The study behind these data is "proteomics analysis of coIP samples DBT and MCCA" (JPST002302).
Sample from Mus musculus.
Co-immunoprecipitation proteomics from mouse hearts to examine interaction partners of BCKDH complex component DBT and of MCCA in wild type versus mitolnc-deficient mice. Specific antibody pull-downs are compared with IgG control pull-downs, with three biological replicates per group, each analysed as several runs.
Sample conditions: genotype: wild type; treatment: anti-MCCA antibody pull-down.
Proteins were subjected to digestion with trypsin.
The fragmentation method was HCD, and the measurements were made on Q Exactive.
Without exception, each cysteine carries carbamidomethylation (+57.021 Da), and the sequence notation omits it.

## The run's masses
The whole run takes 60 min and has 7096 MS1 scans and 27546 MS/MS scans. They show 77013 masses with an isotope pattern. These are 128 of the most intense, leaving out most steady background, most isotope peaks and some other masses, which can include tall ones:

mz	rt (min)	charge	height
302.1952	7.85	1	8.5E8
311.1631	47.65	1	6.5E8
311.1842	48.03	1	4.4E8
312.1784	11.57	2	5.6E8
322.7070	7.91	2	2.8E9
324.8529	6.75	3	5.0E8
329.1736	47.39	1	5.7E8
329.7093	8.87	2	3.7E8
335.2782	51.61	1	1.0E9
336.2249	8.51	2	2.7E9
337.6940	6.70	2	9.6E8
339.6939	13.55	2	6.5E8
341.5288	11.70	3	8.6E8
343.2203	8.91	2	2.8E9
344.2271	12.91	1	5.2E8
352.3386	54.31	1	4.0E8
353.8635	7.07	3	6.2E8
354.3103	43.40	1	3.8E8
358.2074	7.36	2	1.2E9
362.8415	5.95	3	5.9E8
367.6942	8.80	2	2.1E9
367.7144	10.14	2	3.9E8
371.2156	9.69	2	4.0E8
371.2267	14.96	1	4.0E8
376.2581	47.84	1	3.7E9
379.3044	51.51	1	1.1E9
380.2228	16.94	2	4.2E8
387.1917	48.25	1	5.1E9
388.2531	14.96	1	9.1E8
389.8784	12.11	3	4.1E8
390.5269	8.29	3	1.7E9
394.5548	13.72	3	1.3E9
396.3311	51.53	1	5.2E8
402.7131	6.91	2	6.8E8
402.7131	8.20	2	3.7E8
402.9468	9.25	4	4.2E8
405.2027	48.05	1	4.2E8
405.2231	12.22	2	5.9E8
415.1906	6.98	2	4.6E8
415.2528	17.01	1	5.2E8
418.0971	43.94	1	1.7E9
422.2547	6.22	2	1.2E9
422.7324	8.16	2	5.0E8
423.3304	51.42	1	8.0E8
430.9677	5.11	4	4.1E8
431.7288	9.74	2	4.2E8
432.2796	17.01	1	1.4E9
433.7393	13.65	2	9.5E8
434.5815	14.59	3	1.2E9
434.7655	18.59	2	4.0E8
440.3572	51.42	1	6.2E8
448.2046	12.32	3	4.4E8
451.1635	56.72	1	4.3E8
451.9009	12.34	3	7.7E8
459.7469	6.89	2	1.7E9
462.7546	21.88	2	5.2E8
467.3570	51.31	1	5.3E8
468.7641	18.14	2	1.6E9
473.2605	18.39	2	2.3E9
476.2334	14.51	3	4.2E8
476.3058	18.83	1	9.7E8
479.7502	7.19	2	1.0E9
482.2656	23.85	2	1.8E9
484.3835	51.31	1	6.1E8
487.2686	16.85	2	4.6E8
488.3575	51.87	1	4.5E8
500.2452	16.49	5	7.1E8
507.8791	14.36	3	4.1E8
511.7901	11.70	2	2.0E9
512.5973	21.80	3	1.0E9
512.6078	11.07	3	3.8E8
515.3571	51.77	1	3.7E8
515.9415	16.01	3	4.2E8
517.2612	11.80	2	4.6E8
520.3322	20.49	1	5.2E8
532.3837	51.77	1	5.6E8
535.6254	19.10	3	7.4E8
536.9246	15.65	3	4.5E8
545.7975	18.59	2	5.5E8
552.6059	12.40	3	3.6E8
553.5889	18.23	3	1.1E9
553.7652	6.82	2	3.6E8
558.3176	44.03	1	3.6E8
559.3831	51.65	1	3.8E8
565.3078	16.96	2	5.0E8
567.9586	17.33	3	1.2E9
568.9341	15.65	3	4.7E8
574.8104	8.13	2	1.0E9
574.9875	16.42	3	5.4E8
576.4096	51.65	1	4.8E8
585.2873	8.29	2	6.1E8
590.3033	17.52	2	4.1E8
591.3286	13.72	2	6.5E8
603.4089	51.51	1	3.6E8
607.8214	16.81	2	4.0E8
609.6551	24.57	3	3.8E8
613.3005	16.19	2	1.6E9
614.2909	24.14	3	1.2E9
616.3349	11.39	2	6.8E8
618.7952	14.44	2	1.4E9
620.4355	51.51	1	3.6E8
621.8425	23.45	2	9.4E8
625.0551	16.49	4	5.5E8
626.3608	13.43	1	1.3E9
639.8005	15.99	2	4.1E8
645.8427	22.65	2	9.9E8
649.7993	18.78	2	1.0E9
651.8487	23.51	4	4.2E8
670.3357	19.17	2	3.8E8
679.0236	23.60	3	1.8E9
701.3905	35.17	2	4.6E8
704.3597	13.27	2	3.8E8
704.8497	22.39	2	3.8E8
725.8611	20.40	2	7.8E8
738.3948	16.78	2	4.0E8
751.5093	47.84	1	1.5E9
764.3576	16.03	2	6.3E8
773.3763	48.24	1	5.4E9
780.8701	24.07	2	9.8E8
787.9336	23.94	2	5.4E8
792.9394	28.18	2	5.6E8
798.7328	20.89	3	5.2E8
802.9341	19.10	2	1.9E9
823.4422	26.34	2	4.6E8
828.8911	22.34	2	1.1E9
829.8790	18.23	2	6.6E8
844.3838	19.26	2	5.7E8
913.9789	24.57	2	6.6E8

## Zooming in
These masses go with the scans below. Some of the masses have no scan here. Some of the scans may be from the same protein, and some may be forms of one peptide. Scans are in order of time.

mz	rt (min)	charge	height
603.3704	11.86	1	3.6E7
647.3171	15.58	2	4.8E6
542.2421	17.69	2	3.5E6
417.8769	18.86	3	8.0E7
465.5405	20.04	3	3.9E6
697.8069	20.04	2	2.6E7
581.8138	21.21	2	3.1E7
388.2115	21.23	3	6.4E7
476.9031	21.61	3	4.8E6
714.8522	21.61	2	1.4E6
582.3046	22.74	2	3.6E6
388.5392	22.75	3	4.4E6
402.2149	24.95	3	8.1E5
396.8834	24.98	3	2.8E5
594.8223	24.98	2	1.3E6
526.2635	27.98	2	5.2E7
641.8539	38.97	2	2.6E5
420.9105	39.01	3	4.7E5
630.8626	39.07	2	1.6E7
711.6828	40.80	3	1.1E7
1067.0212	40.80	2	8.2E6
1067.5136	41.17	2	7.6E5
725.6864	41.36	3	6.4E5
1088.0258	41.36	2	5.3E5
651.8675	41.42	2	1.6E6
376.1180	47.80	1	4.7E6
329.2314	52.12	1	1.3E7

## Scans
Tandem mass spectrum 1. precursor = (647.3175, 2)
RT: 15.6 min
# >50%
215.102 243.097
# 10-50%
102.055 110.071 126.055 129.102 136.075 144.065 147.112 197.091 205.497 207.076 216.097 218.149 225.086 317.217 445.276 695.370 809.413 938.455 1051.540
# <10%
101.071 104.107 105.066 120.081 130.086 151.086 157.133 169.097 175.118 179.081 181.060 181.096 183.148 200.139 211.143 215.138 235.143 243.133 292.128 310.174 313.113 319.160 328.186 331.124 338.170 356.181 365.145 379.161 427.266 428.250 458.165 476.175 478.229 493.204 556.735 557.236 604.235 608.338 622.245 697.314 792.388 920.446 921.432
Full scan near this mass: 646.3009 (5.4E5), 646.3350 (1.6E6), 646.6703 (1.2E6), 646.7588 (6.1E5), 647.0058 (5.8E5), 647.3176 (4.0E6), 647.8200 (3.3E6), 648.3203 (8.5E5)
Plausible peptides:
- [Acetyl]-EAIENSYQVAK (0.80)
From: Carnitine O-palmitoyltransferase 1, muscle isoform (Cpt1b, Q924X2), if the peptide is right
Fragment ions:
243.10 → b2
215.10 → a2
938.46 → y8
225.09 → b2-H2O
136.08 → imm. Y
809.41 → y7
129.10 → y1-H2O
147.11 → y1
102.06 → imm. E
218.15 → y2
144.07 → a1
1051.54 → y9
695.37 → y6
317.22 → y3
445.28 → y4
608.34 → y5
920.45 → y8-H2O
101.07 → imm. Q
356.18 → b3
292.13 → internal YQ
921.43 → y8-NH3
428.25 → y4-NH3
379.16 → internal SYQ
493.20 → internal NSYQ
338.17 → b3-H2O
328.19 → a3
215.14 → internal IE-CO
130.09 → y1-NH3
313.11 → internal ENS-H2O
243.13 → internal IE
200.14 → y2-H2O
427.27 → y4-H2O
331.12 → internal ENS
478.23 → internal SYQV
792.39 → y7-NH3
365.15 → internal NSY

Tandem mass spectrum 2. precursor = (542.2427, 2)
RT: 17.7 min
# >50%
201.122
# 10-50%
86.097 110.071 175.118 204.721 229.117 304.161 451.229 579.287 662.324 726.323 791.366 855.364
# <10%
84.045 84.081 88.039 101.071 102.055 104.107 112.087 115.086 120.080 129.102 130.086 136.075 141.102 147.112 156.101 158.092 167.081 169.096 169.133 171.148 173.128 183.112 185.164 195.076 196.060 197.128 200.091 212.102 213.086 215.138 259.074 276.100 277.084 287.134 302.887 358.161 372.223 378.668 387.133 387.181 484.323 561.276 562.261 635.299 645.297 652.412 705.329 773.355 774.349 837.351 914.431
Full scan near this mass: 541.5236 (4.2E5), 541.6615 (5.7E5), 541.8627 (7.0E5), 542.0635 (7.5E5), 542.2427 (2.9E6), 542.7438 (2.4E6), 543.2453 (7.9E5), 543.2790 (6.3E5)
Plausible peptides:
- DLEM[Oxidation]QFQ[Deamidated]R (0.99)
From: Carnitine O-palmitoyltransferase 1, muscle isoform (Cpt1b, Q924X2)
Fragment ions:
201.12 → a2
86.10 → imm. L/I
791.37 → y6-CH4SO
175.12 → y1
662.32 → y5-CH4SO
229.12 → b2
579.29 → y4
726.32 → y5
451.23 → y3
304.16 → y2
855.36 → y6
84.05 → imm. E-H2O
88.04 → a1
102.06 → imm. E
562.26 → y4-NH3
259.07 → internal EM[Oxidation]-H2O
120.08 → imm. F
101.07 → imm. Q
561.28 → y4-H2O
358.16 → b3
277.08 → internal EM[Oxidation]
158.09 → y1-NH3
112.09 → imm. R-NH3
276.10 → internal M[Oxidation]Q
287.13 → y2-NH3
837.35 → y6-H2O

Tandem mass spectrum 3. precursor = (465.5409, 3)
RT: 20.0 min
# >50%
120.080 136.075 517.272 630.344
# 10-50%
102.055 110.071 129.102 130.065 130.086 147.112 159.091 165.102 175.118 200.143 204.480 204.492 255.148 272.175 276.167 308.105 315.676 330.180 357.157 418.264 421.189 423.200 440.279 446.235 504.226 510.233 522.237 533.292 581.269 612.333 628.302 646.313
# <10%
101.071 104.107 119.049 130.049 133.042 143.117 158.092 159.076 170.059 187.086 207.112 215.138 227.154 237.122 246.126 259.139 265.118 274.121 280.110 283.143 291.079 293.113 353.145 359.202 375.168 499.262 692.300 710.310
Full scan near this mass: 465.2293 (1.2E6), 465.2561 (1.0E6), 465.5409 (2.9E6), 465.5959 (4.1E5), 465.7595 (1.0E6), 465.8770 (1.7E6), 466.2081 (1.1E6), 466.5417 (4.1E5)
Plausible peptides:
- FCLTYEASM[Oxidation]TR (0.99)
From: Carnitine O-palmitoyltransferase 1, muscle isoform (Cpt1b, Q924X2) (or a close relative)
Fragment ions:
136.08 → imm. Y
517.27 → y5-CH4SO
120.08 → imm. F
102.06 → imm. E
446.24 → y4-CH4SO
308.11 → b2
510.23 → y4
581.27 → y5
175.12 → y1
357.16 → internal CLT-H2O
504.23 → b4-H2O
646.31 → y6-CH4SO
276.17 → y2
423.20 → y3
522.24 → b4
421.19 → b3
710.31 → y6
359.20 → y3-CH4SO
692.30 → y6-H2O
259.14 → y2-NH3
375.17 → internal CLT
133.04 → imm. C(cam)
280.11 → a2
158.09 → y1-NH3

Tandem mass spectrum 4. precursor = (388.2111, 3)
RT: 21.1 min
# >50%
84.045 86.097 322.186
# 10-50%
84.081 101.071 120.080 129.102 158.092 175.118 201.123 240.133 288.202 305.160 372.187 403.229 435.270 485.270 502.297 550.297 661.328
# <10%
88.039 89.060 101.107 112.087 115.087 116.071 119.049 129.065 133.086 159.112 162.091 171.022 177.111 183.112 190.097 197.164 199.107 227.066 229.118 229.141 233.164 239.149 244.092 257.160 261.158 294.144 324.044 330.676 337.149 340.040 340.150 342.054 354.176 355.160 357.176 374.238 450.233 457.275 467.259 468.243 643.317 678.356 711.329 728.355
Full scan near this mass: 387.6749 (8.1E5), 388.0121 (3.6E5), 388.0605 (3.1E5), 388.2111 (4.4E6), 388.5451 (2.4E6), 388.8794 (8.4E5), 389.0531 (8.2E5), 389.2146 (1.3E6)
Plausible peptides:
- KQDLQDLFR (0.99)
From: Carnitine O-palmitoyltransferase 1, muscle isoform (Cpt1b, Q924X2)
Fragment ions:
86.10 → imm. L/I
84.05 → imm. Q-NH3
322.19 → y2
550.30 → y4
175.12 → y1
84.08 → imm. K-NH3
372.19 → b3
120.08 → b2-H2O(2+)
435.27 → y3
101.07 → imm. Q
661.33 → y5-NH3
485.27 → b4
201.12 → internal DL-CO
305.16 → y2-NH3
158.09 → y1-NH3
240.13 → b2-NH3
355.16 → b3-NH3
357.18 → internal QDL
244.09 → internal QD
257.16 → b2
229.12 → internal DL
728.36 → b6
233.16 → internal LF-CO
88.04 → imm. D
239.15 → b2-H2O
354.18 → b3-H2O
468.24 → b4-NH3
711.33 → b6-NH3
101.11 → a1
457.28 → a4
261.16 → internal LF
112.09 → imm. R-NH3
330.68 → y5-H2O(2+)
678.36 → y5
467.26 → b4-H2O

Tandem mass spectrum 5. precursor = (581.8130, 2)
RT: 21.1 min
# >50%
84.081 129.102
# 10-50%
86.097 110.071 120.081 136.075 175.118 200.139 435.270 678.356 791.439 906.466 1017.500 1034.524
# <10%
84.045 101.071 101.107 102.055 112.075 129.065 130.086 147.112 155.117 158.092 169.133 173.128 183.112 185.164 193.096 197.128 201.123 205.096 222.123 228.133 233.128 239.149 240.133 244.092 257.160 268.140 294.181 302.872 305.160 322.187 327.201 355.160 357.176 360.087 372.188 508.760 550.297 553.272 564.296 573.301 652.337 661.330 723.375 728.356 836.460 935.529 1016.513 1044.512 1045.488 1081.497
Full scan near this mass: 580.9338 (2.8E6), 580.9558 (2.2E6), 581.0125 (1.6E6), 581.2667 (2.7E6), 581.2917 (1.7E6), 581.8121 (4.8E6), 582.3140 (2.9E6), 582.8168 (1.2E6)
Same neutral mass as scan 4, in a different charge state and at about the same time. Recurring here: scan 4's b2, b3, b6, y1, y2, y3, y4 and y5.
Plausible peptides:
- KQDLQDLFR (0.99)
From: Carnitine O-palmitoyltransferase 1, muscle isoform (Cpt1b, Q924X2)
Fragment ions:
84.08 → imm. K-NH3
906.47 → y7
86.10 → imm. L/I
1034.52 → y8
791.44 → y6
120.08 → imm. F
435.27 → y3
175.12 → y1
1017.50 → y8-NH3
678.36 → y5
240.13 → b2-NH3
239.15 → b2-H2O
550.30 → y4
84.05 → imm. Q-NH3
573.30 → parent-NH3(2+)
101.07 → imm. Q
101.11 → a1
357.18 → internal QDL
1016.51 → y8-H2O
322.19 → y2
508.76 → y8-H2O(2+)
372.19 → b3
244.09 → internal QD
257.16 → b2
355.16 → b3-NH3
661.33 → y5-NH3
158.09 → y1-NH3
728.36 → b6
305.16 → y2-NH3

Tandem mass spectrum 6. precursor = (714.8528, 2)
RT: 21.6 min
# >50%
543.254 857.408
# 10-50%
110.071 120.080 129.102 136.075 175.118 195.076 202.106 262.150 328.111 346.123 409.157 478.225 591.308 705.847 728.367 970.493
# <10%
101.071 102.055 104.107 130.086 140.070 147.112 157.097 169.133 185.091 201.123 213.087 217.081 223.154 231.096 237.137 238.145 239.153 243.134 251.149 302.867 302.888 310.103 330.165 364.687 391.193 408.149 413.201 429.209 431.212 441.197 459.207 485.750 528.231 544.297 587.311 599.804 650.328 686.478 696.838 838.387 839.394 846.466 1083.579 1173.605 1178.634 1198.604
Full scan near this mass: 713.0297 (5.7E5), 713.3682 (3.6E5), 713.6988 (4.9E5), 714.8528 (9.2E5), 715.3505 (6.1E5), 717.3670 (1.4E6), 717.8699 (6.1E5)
Plausible peptides:
- ETDLLQ[Deamidated]HLSESR (0.99)
From: Carnitine O-palmitoyltransferase 1, muscle isoform (Cpt1b, Q924X2)
Fragment ions:
857.41 → y7
728.37 → y6
970.49 → y8
591.31 → y5
110.07 → imm. H
175.12 → y1
262.15 → y2
346.12 → b3
478.23 → y4
328.11 → b3-H2O
705.85 → parent-H2O(2+)
251.15 → internal HL
1198.60 → y10
223.15 → internal HL-CO
364.69 → y6(2+)
441.20 → b4-H2O
459.21 → b4
485.75 → y8(2+)
599.80 → y10(2+)
839.39 → y7-H2O
1083.58 → y9
102.06 → a1
201.12 → internal LS
650.33 → y11(2+)
391.19 → y3
213.09 → b2-H2O
429.21 → y7(2+)
231.10 → b2
838.39 → b7
431.21 → a4
243.13 → internal LQ[Deamidated]
217.08 → internal TD
330.17 → internal TDL

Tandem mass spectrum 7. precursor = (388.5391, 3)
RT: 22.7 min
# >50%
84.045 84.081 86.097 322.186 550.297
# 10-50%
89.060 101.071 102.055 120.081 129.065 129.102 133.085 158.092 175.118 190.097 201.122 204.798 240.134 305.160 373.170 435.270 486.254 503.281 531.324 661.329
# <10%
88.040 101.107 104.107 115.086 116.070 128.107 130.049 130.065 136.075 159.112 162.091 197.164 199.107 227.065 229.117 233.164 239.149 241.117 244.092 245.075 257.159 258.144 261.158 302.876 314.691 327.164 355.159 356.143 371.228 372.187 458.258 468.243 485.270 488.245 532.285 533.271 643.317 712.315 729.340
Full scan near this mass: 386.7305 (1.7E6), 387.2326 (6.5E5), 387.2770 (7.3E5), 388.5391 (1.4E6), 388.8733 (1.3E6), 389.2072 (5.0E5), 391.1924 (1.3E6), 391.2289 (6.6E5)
Against scan 4, the neutral mass is about 0.98 Da heavier. The peaks in common include that scan's y1, y2, y3 and y4. Shifted by that mass: that scan's b2 to 258.14, b3 to 373.17, b4 to 486.25, b6 to 729.34.
Plausible peptides:
- KQ[Deamidated]DLQDLFR (0.95)
From: Carnitine O-palmitoyltransferase 1, muscle isoform (Cpt1b, Q924X2)
Fragment ions:
86.10 → imm. L/I
84.05 → imm. Q-NH3
322.19 → y2
84.08 → imm. K-NH3
550.30 → y4
175.12 → y1
120.08 → imm. F
435.27 → y3
373.17 → b3
101.07 → imm. Q
201.12 → internal DL-CO
305.16 → y2-NH3
661.33 → y5-NH3
486.25 → b4
240.13 → b2-H2O
158.09 → y1-NH3
88.04 → imm. D
355.16 → b3-H2O
258.14 → b2
458.26 → a4
229.12 → internal DL
729.34 → b6
101.11 → a1
241.12 → b2-NH3
233.16 → internal LF-CO
468.24 → b4-H2O
261.16 → internal LF
712.32 → b6-NH3
532.29 → y4-H2O
533.27 → y4-NH3
356.14 → b3-NH3
244.09 → internal QD
245.08 → internal Q[Deamidated]D

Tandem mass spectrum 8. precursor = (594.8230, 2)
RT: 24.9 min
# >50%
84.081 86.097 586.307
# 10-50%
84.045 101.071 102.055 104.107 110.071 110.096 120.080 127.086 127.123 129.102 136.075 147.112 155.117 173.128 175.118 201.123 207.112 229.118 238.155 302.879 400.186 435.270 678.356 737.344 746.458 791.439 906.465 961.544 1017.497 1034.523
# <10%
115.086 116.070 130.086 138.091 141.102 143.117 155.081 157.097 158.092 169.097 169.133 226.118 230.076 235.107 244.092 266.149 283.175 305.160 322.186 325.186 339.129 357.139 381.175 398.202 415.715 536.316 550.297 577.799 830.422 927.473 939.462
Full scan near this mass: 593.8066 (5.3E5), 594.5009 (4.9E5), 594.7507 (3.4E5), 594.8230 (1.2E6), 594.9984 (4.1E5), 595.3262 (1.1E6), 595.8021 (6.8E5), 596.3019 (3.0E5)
Relative to scan 4, this peptide measures about 26.02 Da heavier. Recurring here: that scan's y1, y2, y3, y4 and y5. Shifted by that mass: that scan's b2 to 283.18, b3 to 398.20.
Plausible peptides:
- [Delta:H(2)C(2)]-KQDLQDLFR (0.90)
From: Carnitine O-palmitoyltransferase 1, muscle isoform (Cpt1b, Q924X2)
Fragment ions:
86.10 → imm. L/I
586.31 → parent-NH3(2+)
84.08 → imm. K-NH3
906.47 → y7
155.12 → b1
120.08 → imm. F
175.12 → y1
435.27 → y3
1034.52 → y8
791.44 → y6
127.12 → a1
201.12 → internal DL-CO
84.05 → imm. Q-NH3
229.12 → internal DL
678.36 → y5
1017.50 → y8-NH3
101.07 → imm. Q
737.34 → b6-NH3
322.19 → y2
381.18 → b3-NH3
244.09 → internal QD
550.30 → y4
266.15 → b2-NH3
158.09 → y1-NH3
283.18 → b2
398.20 → b3
305.16 → y2-NH3

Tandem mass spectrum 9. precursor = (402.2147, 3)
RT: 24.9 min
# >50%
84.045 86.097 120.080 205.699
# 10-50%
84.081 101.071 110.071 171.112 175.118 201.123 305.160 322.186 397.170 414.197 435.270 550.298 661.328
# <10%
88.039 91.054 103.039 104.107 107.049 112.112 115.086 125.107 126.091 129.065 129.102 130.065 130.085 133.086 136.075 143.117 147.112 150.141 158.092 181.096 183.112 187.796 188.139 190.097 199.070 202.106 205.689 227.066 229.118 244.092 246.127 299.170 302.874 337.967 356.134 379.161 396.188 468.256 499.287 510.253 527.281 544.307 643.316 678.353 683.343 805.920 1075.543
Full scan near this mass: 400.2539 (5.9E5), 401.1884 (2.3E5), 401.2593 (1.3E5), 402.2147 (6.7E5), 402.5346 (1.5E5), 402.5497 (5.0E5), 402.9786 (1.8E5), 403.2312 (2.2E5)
Against scan 4, the neutral mass is about 42.01 Da heavier. Recurring here: that scan's y1, y2, y3, y4 and y5. Moved by the same mass: scan 4's b2 to 299.17, b3 to 414.20, b4 to 527.28.
Plausible peptides:
- [Acetyl]-KQDLQDLFR (0.90)
From: Carnitine O-palmitoyltransferase 1, muscle isoform (Cpt1b, Q924X2)
Fragment ions:
86.10 → imm. L/I
120.08 → imm. F
84.05 → imm. Q-NH3
175.12 → y1
550.30 → y4
322.19 → y2
435.27 → y3
84.08 → imm. K-NH3
414.20 → b3
101.07 → imm. Q
661.33 → y5-NH3
397.17 → b3-NH3
305.16 → y2-NH3
201.12 → internal DL-CO
171.11 → b1
158.09 → y1-NH3
527.28 → b4
299.17 → b2
88.04 → imm. D
143.12 → a1
510.25 → b4-NH3
678.35 → y5
499.29 → a4
229.12 → internal DL
396.19 → b3-H2O
244.09 → internal QD

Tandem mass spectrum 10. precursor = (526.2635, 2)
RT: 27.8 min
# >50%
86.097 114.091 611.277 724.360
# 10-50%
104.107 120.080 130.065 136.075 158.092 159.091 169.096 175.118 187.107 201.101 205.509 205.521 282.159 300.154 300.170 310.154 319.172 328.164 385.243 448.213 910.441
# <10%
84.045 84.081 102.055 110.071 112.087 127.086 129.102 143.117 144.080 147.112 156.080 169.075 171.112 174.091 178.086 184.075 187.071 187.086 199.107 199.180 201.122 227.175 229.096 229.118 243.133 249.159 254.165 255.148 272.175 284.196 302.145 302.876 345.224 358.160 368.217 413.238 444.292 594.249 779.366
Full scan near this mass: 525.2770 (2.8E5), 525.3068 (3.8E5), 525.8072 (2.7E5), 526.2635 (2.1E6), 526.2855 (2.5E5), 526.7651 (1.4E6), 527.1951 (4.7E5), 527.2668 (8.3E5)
Plausible peptides:
- [Acetyl]-VWLYEGSR (0.85)
From: Carnitine O-palmitoyltransferase 1, muscle isoform (Cpt1b, Q924X2)
Fragment ions:
724.36 → y6
86.10 → imm. L/I
611.28 → y5
114.09 → a1
300.17 → a2
328.16 → b2
319.17 → y3
159.09 → imm. W
910.44 → y7
175.12 → y1
448.21 → y4
136.08 → imm. Y
310.15 → b2-H2O
158.09 → y1-NH3
84.05 → imm. E-H2O
302.15 → y3-NH3
102.06 → imm. E
112.09 → imm. R-NH3
594.25 → y5-NH3
187.07 → internal EG

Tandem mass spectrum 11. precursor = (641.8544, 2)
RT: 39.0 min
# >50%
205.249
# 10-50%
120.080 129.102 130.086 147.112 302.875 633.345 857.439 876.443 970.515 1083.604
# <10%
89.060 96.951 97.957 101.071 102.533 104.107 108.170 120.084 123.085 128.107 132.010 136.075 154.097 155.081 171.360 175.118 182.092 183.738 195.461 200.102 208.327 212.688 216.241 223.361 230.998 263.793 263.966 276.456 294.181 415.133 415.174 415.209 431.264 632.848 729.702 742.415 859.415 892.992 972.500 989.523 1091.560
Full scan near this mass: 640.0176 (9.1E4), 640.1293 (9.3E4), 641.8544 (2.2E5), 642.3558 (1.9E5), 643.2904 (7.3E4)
Plausible peptides:
- QALLDIAELFK with a sodium ion in place of a proton (+21.982 Da); the site is not settled (0.90)
From: Carnitine O-palmitoyltransferase 1, muscle isoform (Cpt1b, Q924X2)
Fragment ions:
120.08 → imm. F
147.11 → y1
1083.60 → y9
633.35 → parent-NH3(2+)
129.10 → y1-H2O
970.52 → y8
130.09 → y1-NH3
876.44 → b8
857.44 → y7
859.42 → b8-NH3
989.52 → b9
200.10 → b2
182.09 → b2-H2O
294.18 → y2
632.85 → parent-H2O(2+)
101.07 → a1
742.42 → y6
972.50 → b9-NH3

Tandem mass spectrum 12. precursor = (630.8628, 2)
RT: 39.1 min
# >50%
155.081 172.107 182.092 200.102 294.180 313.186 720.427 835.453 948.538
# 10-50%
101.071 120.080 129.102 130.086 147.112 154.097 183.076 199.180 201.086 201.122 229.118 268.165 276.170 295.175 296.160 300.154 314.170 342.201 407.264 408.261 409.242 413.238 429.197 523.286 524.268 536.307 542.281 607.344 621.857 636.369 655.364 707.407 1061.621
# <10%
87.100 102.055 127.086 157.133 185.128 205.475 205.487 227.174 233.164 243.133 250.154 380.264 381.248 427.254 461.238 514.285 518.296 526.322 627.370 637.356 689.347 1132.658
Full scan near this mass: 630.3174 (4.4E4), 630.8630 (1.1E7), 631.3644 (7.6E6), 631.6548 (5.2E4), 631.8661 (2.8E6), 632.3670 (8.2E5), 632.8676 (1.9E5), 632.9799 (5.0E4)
Compared with scan 11, the neutral mass is about 21.98 Da lighter. Shared peaks include that scan's b2, y1 and y2. Shifted by that mass: scan 11's y6 to 720.43, y7 to 835.45, y8 to 948.54, y9 to 1061.62.
Plausible peptides:
- QALLDIAELFK (0.99)
From: Carnitine O-palmitoyltransferase 1, muscle isoform (Cpt1b, Q924X2)
Fragment ions:
835.45 → y7
294.18 → y2
182.09 → b2-H2O
172.11 → a2
200.10 → b2
948.54 → y8
720.43 → y6
313.19 → b3
621.86 → parent-H2O(2+)
147.11 → y1
607.34 → y5
407.26 → y3
429.20 → internal DIAE
342.20 → internal LLD
1061.62 → y9
129.10 → y1-H2O
296.16 → b3-NH3
314.17 → internal IAE
120.08 → imm. F
523.29 → b5-H2O
295.18 → b3-H2O
536.31 → y4
130.09 → y1-NH3
201.09 → internal AE
229.12 → internal LD
101.07 → a1
524.27 → b5-NH3
183.08 → b2-NH3
707.41 → b7-H2O
199.18 → internal LL-CO
636.37 → b6-H2O
300.15 → internal DIA
408.26 → b4-H2O
201.12 → internal LD-CO
409.24 → b4-NH3
276.17 → y2-H2O
413.24 → internal ALLD
185.13 → internal AL
427.25 → internal IAEL
1132.66 → y10
518.30 → y4-H2O
102.06 → imm. E
227.17 → internal LL
637.36 → b6-NH3
461.24 → internal AELF
243.13 → internal EL
157.13 → internal AL-CO

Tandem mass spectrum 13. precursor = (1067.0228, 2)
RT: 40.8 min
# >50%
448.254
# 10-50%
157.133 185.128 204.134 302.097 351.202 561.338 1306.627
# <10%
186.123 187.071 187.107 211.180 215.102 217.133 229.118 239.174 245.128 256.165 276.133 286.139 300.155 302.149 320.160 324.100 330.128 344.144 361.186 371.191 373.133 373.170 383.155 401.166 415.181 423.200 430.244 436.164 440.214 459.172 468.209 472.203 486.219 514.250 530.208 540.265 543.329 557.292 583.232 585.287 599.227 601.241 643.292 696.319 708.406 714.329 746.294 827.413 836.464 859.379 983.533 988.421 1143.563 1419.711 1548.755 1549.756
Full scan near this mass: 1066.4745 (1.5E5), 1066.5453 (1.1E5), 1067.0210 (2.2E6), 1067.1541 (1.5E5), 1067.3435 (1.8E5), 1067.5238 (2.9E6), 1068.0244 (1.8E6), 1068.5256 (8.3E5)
Plausible peptides:
- ALADDVELYCFQFLPFGK (0.99)
From: Carnitine O-palmitoyltransferase 1, muscle isoform (Cpt1b, Q924X2)
Fragment ions:
448.25 → y4
204.13 → y2
185.13 → b2
157.13 → a2
561.34 → y5
302.10 → internal ADD
351.20 → y3
1306.63 → y10
1143.56 → y9
217.13 → internal PF-CO
436.16 → internal CFQ
1549.76 → y12 M+1
708.41 → y6
486.22 → b5
430.24 → y4-H2O
583.23 → internal CFQF
1548.76 → y12
714.33 → b7
401.17 → internal ADDV
415.18 → internal LADD
1419.71 → y11
468.21 → b5-H2O
245.13 → internal PF
696.32 → b7-H2O
983.53 → y8
302.15 → internal PFG
187.11 → y2-NH3
256.17 → b3
371.19 → b4
585.29 → b6
330.13 → internal DDV
300.16 → internal LAD
276.13 → internal FQ
344.14 → internal DVE
215.10 → internal DV
324.10 → internal YC
836.46 → y7
459.17 → internal DDVE
599.23 → internal YCFQ
187.07 → internal AD
229.12 → internal VE
186.12 → y2-H2O
827.41 → b8
557.29 → a6
423.20 → internal FQF

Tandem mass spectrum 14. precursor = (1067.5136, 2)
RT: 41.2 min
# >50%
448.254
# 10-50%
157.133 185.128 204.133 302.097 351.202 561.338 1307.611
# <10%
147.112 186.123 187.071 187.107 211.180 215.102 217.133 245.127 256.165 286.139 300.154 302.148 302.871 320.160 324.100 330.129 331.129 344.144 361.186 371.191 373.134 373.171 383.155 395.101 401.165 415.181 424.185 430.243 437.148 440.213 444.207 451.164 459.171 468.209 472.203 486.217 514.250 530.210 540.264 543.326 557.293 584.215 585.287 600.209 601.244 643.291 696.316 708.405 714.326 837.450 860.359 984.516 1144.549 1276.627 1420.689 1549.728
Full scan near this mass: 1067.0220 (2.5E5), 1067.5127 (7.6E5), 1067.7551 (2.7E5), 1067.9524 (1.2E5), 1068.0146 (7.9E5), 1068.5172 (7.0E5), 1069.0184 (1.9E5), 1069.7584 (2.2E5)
Against scan 13, the neutral mass is about 0.98 Da heavier. The peaks in common include scan 13's b5, b6, b7, y2, y3, y4, y5 and y6. Moved by the same mass: scan 13's y7 to 837.45, y8 to 984.52, y9 to 1144.55, y10 to 1307.61, y11 to 1420.69.
Plausible peptides:
- ALADDVELYCFQ[Deamidated]FLPFGK (0.99)
From: Carnitine O-palmitoyltransferase 1, muscle isoform (Cpt1b, Q924X2)
Fragment ions:
448.25 → y4
204.13 → y2
157.13 → a2
185.13 → b2
561.34 → y5
351.20 → y3
302.10 → internal ADD
1307.61 → y10
1144.55 → y9
217.13 → internal PF-CO
437.15 → internal CFQ[Deamidated]
1549.73 → y12
415.18 → internal LADD
486.22 → b5
401.17 → internal ADDV
1420.69 → y11
430.24 → y4-H2O
708.41 → y6
714.33 → b7
984.52 → y8
256.17 → b3
468.21 → b5-H2O
302.15 → internal PFG
187.11 → y2-NH3
371.19 → b4
245.13 → internal PF
837.45 → y7
600.21 → internal YCFQ[Deamidated]
557.29 → a6
344.14 → internal DVE
187.07 → internal AD
459.17 → internal DDVE
186.12 → y2-H2O
330.13 → internal DDV
147.11 → y1
424.19 → internal FQ[Deamidated]F
584.22 → internal CFQ[Deamidated]F
324.10 → internal YC
300.15 → internal LAD
696.32 → b7-H2O
585.29 → b6
215.10 → internal DV

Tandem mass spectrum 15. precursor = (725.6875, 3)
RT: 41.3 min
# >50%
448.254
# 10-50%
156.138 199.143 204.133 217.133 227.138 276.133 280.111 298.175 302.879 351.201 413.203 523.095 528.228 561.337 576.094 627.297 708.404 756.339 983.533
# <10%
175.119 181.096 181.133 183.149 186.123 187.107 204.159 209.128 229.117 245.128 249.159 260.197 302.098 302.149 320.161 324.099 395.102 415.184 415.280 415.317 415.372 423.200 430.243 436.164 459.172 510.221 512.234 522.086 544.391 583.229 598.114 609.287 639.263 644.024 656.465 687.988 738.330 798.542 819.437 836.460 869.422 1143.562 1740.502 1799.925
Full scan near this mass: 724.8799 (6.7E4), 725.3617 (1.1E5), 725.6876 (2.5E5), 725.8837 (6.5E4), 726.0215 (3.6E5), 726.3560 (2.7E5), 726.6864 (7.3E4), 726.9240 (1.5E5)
Compared with scan 13, this peptide measures about 42.01 Da heavier. Shared peaks include that scan's y2, y3, y4, y5, y6, y7, y8 and y9. Moved by the same mass: scan 13's b2 to 227.14, b3 to 298.18, b4 to 413.20, b5 to 528.23, b6 to 627.30.
Plausible peptides:
- [Acetyl]-ALADDVELYCFQFLPFGK (0.90)
From: Carnitine O-palmitoyltransferase 1, muscle isoform (Cpt1b, Q924X2)
Fragment ions:
448.25 → y4
528.23 → b5
756.34 → b7
204.13 → y2
627.30 → b6
199.14 → a2
217.13 → internal PF-CO
351.20 → y3
227.14 → b2
276.13 → internal FQ
983.53 → y8
708.40 → y6
413.20 → b4
561.34 → y5
298.18 → b3
738.33 → b7-H2O
609.29 → b6-H2O
209.13 → b2-H2O
436.16 → internal CFQ
302.15 → internal PFG
430.24 → y4-H2O
869.42 → b8
836.46 → y7
302.10 → internal ADD
423.20 → internal FQF
819.44 → y7-NH3
583.23 → internal CFQF
245.13 → internal PF
510.22 → b5-H2O
324.10 → internal YC
187.11 → y2-NH3
459.17 → internal DDVE
1143.56 → y9
229.12 → internal VE
415.18 → internal LADD
186.12 → y2-H2O

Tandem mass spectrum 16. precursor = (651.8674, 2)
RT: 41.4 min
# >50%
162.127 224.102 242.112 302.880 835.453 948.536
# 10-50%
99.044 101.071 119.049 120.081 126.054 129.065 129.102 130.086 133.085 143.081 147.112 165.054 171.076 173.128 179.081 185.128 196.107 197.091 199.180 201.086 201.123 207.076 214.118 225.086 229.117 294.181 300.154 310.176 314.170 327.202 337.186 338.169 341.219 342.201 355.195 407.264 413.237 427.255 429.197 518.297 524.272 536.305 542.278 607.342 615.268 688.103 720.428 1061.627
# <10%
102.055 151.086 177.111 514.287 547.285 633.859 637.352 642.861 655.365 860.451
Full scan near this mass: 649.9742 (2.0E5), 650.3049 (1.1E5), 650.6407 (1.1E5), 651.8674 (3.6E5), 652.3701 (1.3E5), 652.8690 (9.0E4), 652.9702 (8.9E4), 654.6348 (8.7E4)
Plausible peptides:
- [Acetyl]-QALLDIAELFK (0.45)
From: Carnitine O-palmitoyltransferase 1, muscle isoform (Cpt1b, Q924X2), if the peptide is right
Fragment ions:
242.11 → b2
835.45 → y7
948.54 → y8
224.10 → b2-H2O
294.18 → y2
214.12 → a2
225.09 → b2-NH3
355.20 → b3
314.17 → internal IAE
120.08 → imm. F
407.26 → y3
147.11 → y1
1061.63 → y9
429.20 → internal DIAE
607.34 → y5
327.20 → a3
338.17 → b3-NH3
129.10 → y1-H2O
143.08 → a1
720.43 → y6
342.20 → internal LLD
536.31 → y4
201.09 → internal AE
201.12 → internal LD-CO
101.07 → imm. Q
300.15 → internal DIA
185.13 → internal AL
130.09 → y1-NH3
337.19 → b3-H2O
427.26 → internal IAEL
413.24 → internal ALLD
171.08 → b1
229.12 → internal LD
518.30 → y4-H2O
642.86 → parent-H2O(2+)
102.06 → imm. E

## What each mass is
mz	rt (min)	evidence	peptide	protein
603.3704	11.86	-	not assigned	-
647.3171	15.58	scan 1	[Acetyl]-EAIENSYQVAK (uncertain)	Cpt1b, if the peptide is right
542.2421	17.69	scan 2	DLEM[Oxidation]QFQ[Deamidated]R	Cpt1b
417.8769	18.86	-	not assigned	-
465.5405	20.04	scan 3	FCLTYEASM[Oxidation]TR	Cpt1b (or a close relative)
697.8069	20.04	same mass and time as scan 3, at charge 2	FCLTYEASM[Oxidation]TR	Cpt1b (or a close relative)
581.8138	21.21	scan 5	KQDLQDLFR	Cpt1b
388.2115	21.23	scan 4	KQDLQDLFR	Cpt1b
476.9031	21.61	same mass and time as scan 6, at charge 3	ETDLLQ[Deamidated]HLSESR	Cpt1b
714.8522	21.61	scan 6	ETDLLQ[Deamidated]HLSESR	Cpt1b
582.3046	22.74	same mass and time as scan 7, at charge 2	KQ[Deamidated]DLQDLFR	Cpt1b
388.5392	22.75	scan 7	KQ[Deamidated]DLQDLFR	Cpt1b
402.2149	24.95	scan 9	[Acetyl]-KQDLQDLFR	Cpt1b
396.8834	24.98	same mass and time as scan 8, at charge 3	[Delta:H(2)C(2)]-KQDLQDLFR	Cpt1b
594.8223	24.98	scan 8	[Delta:H(2)C(2)]-KQDLQDLFR	Cpt1b
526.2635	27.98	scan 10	[Acetyl]-VWLYEGSR	Cpt1b
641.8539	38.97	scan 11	QALLDIAELFK + a sodium ion in place of a proton (+21.982 Da) (site open)	Cpt1b
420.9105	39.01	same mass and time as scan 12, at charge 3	QALLDIAELFK	Cpt1b
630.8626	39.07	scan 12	QALLDIAELFK	Cpt1b
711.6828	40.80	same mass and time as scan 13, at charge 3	ALADDVELYCFQFLPFGK	Cpt1b
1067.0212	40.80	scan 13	ALADDVELYCFQFLPFGK	Cpt1b
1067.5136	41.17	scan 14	ALADDVELYCFQ[Deamidated]FLPFGK	Cpt1b
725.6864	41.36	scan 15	[Acetyl]-ALADDVELYCFQFLPFGK	Cpt1b
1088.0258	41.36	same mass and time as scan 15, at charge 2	[Acetyl]-ALADDVELYCFQFLPFGK	Cpt1b
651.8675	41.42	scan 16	[Acetyl]-QALLDIAELFK (only a guess)	Cpt1b, if the peptide is right
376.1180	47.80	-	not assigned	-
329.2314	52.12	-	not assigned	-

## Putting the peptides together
- Scans 2, 3, 4, 5, 6, 7, 8, 9, 10, 11, 12, 13, 14 and 15: 7 peptides of Carnitine O-palmitoyltransferase 1, muscle isoform (Cpt1b, Q924X2). These scans cover residues 322-333, 346-353, 359-366, 539-556, 585-595, 626-634 and 756-766 of its 772 residues. 1 of the peptides could also come from a close relative. Scans 1 and 16 may belong here too.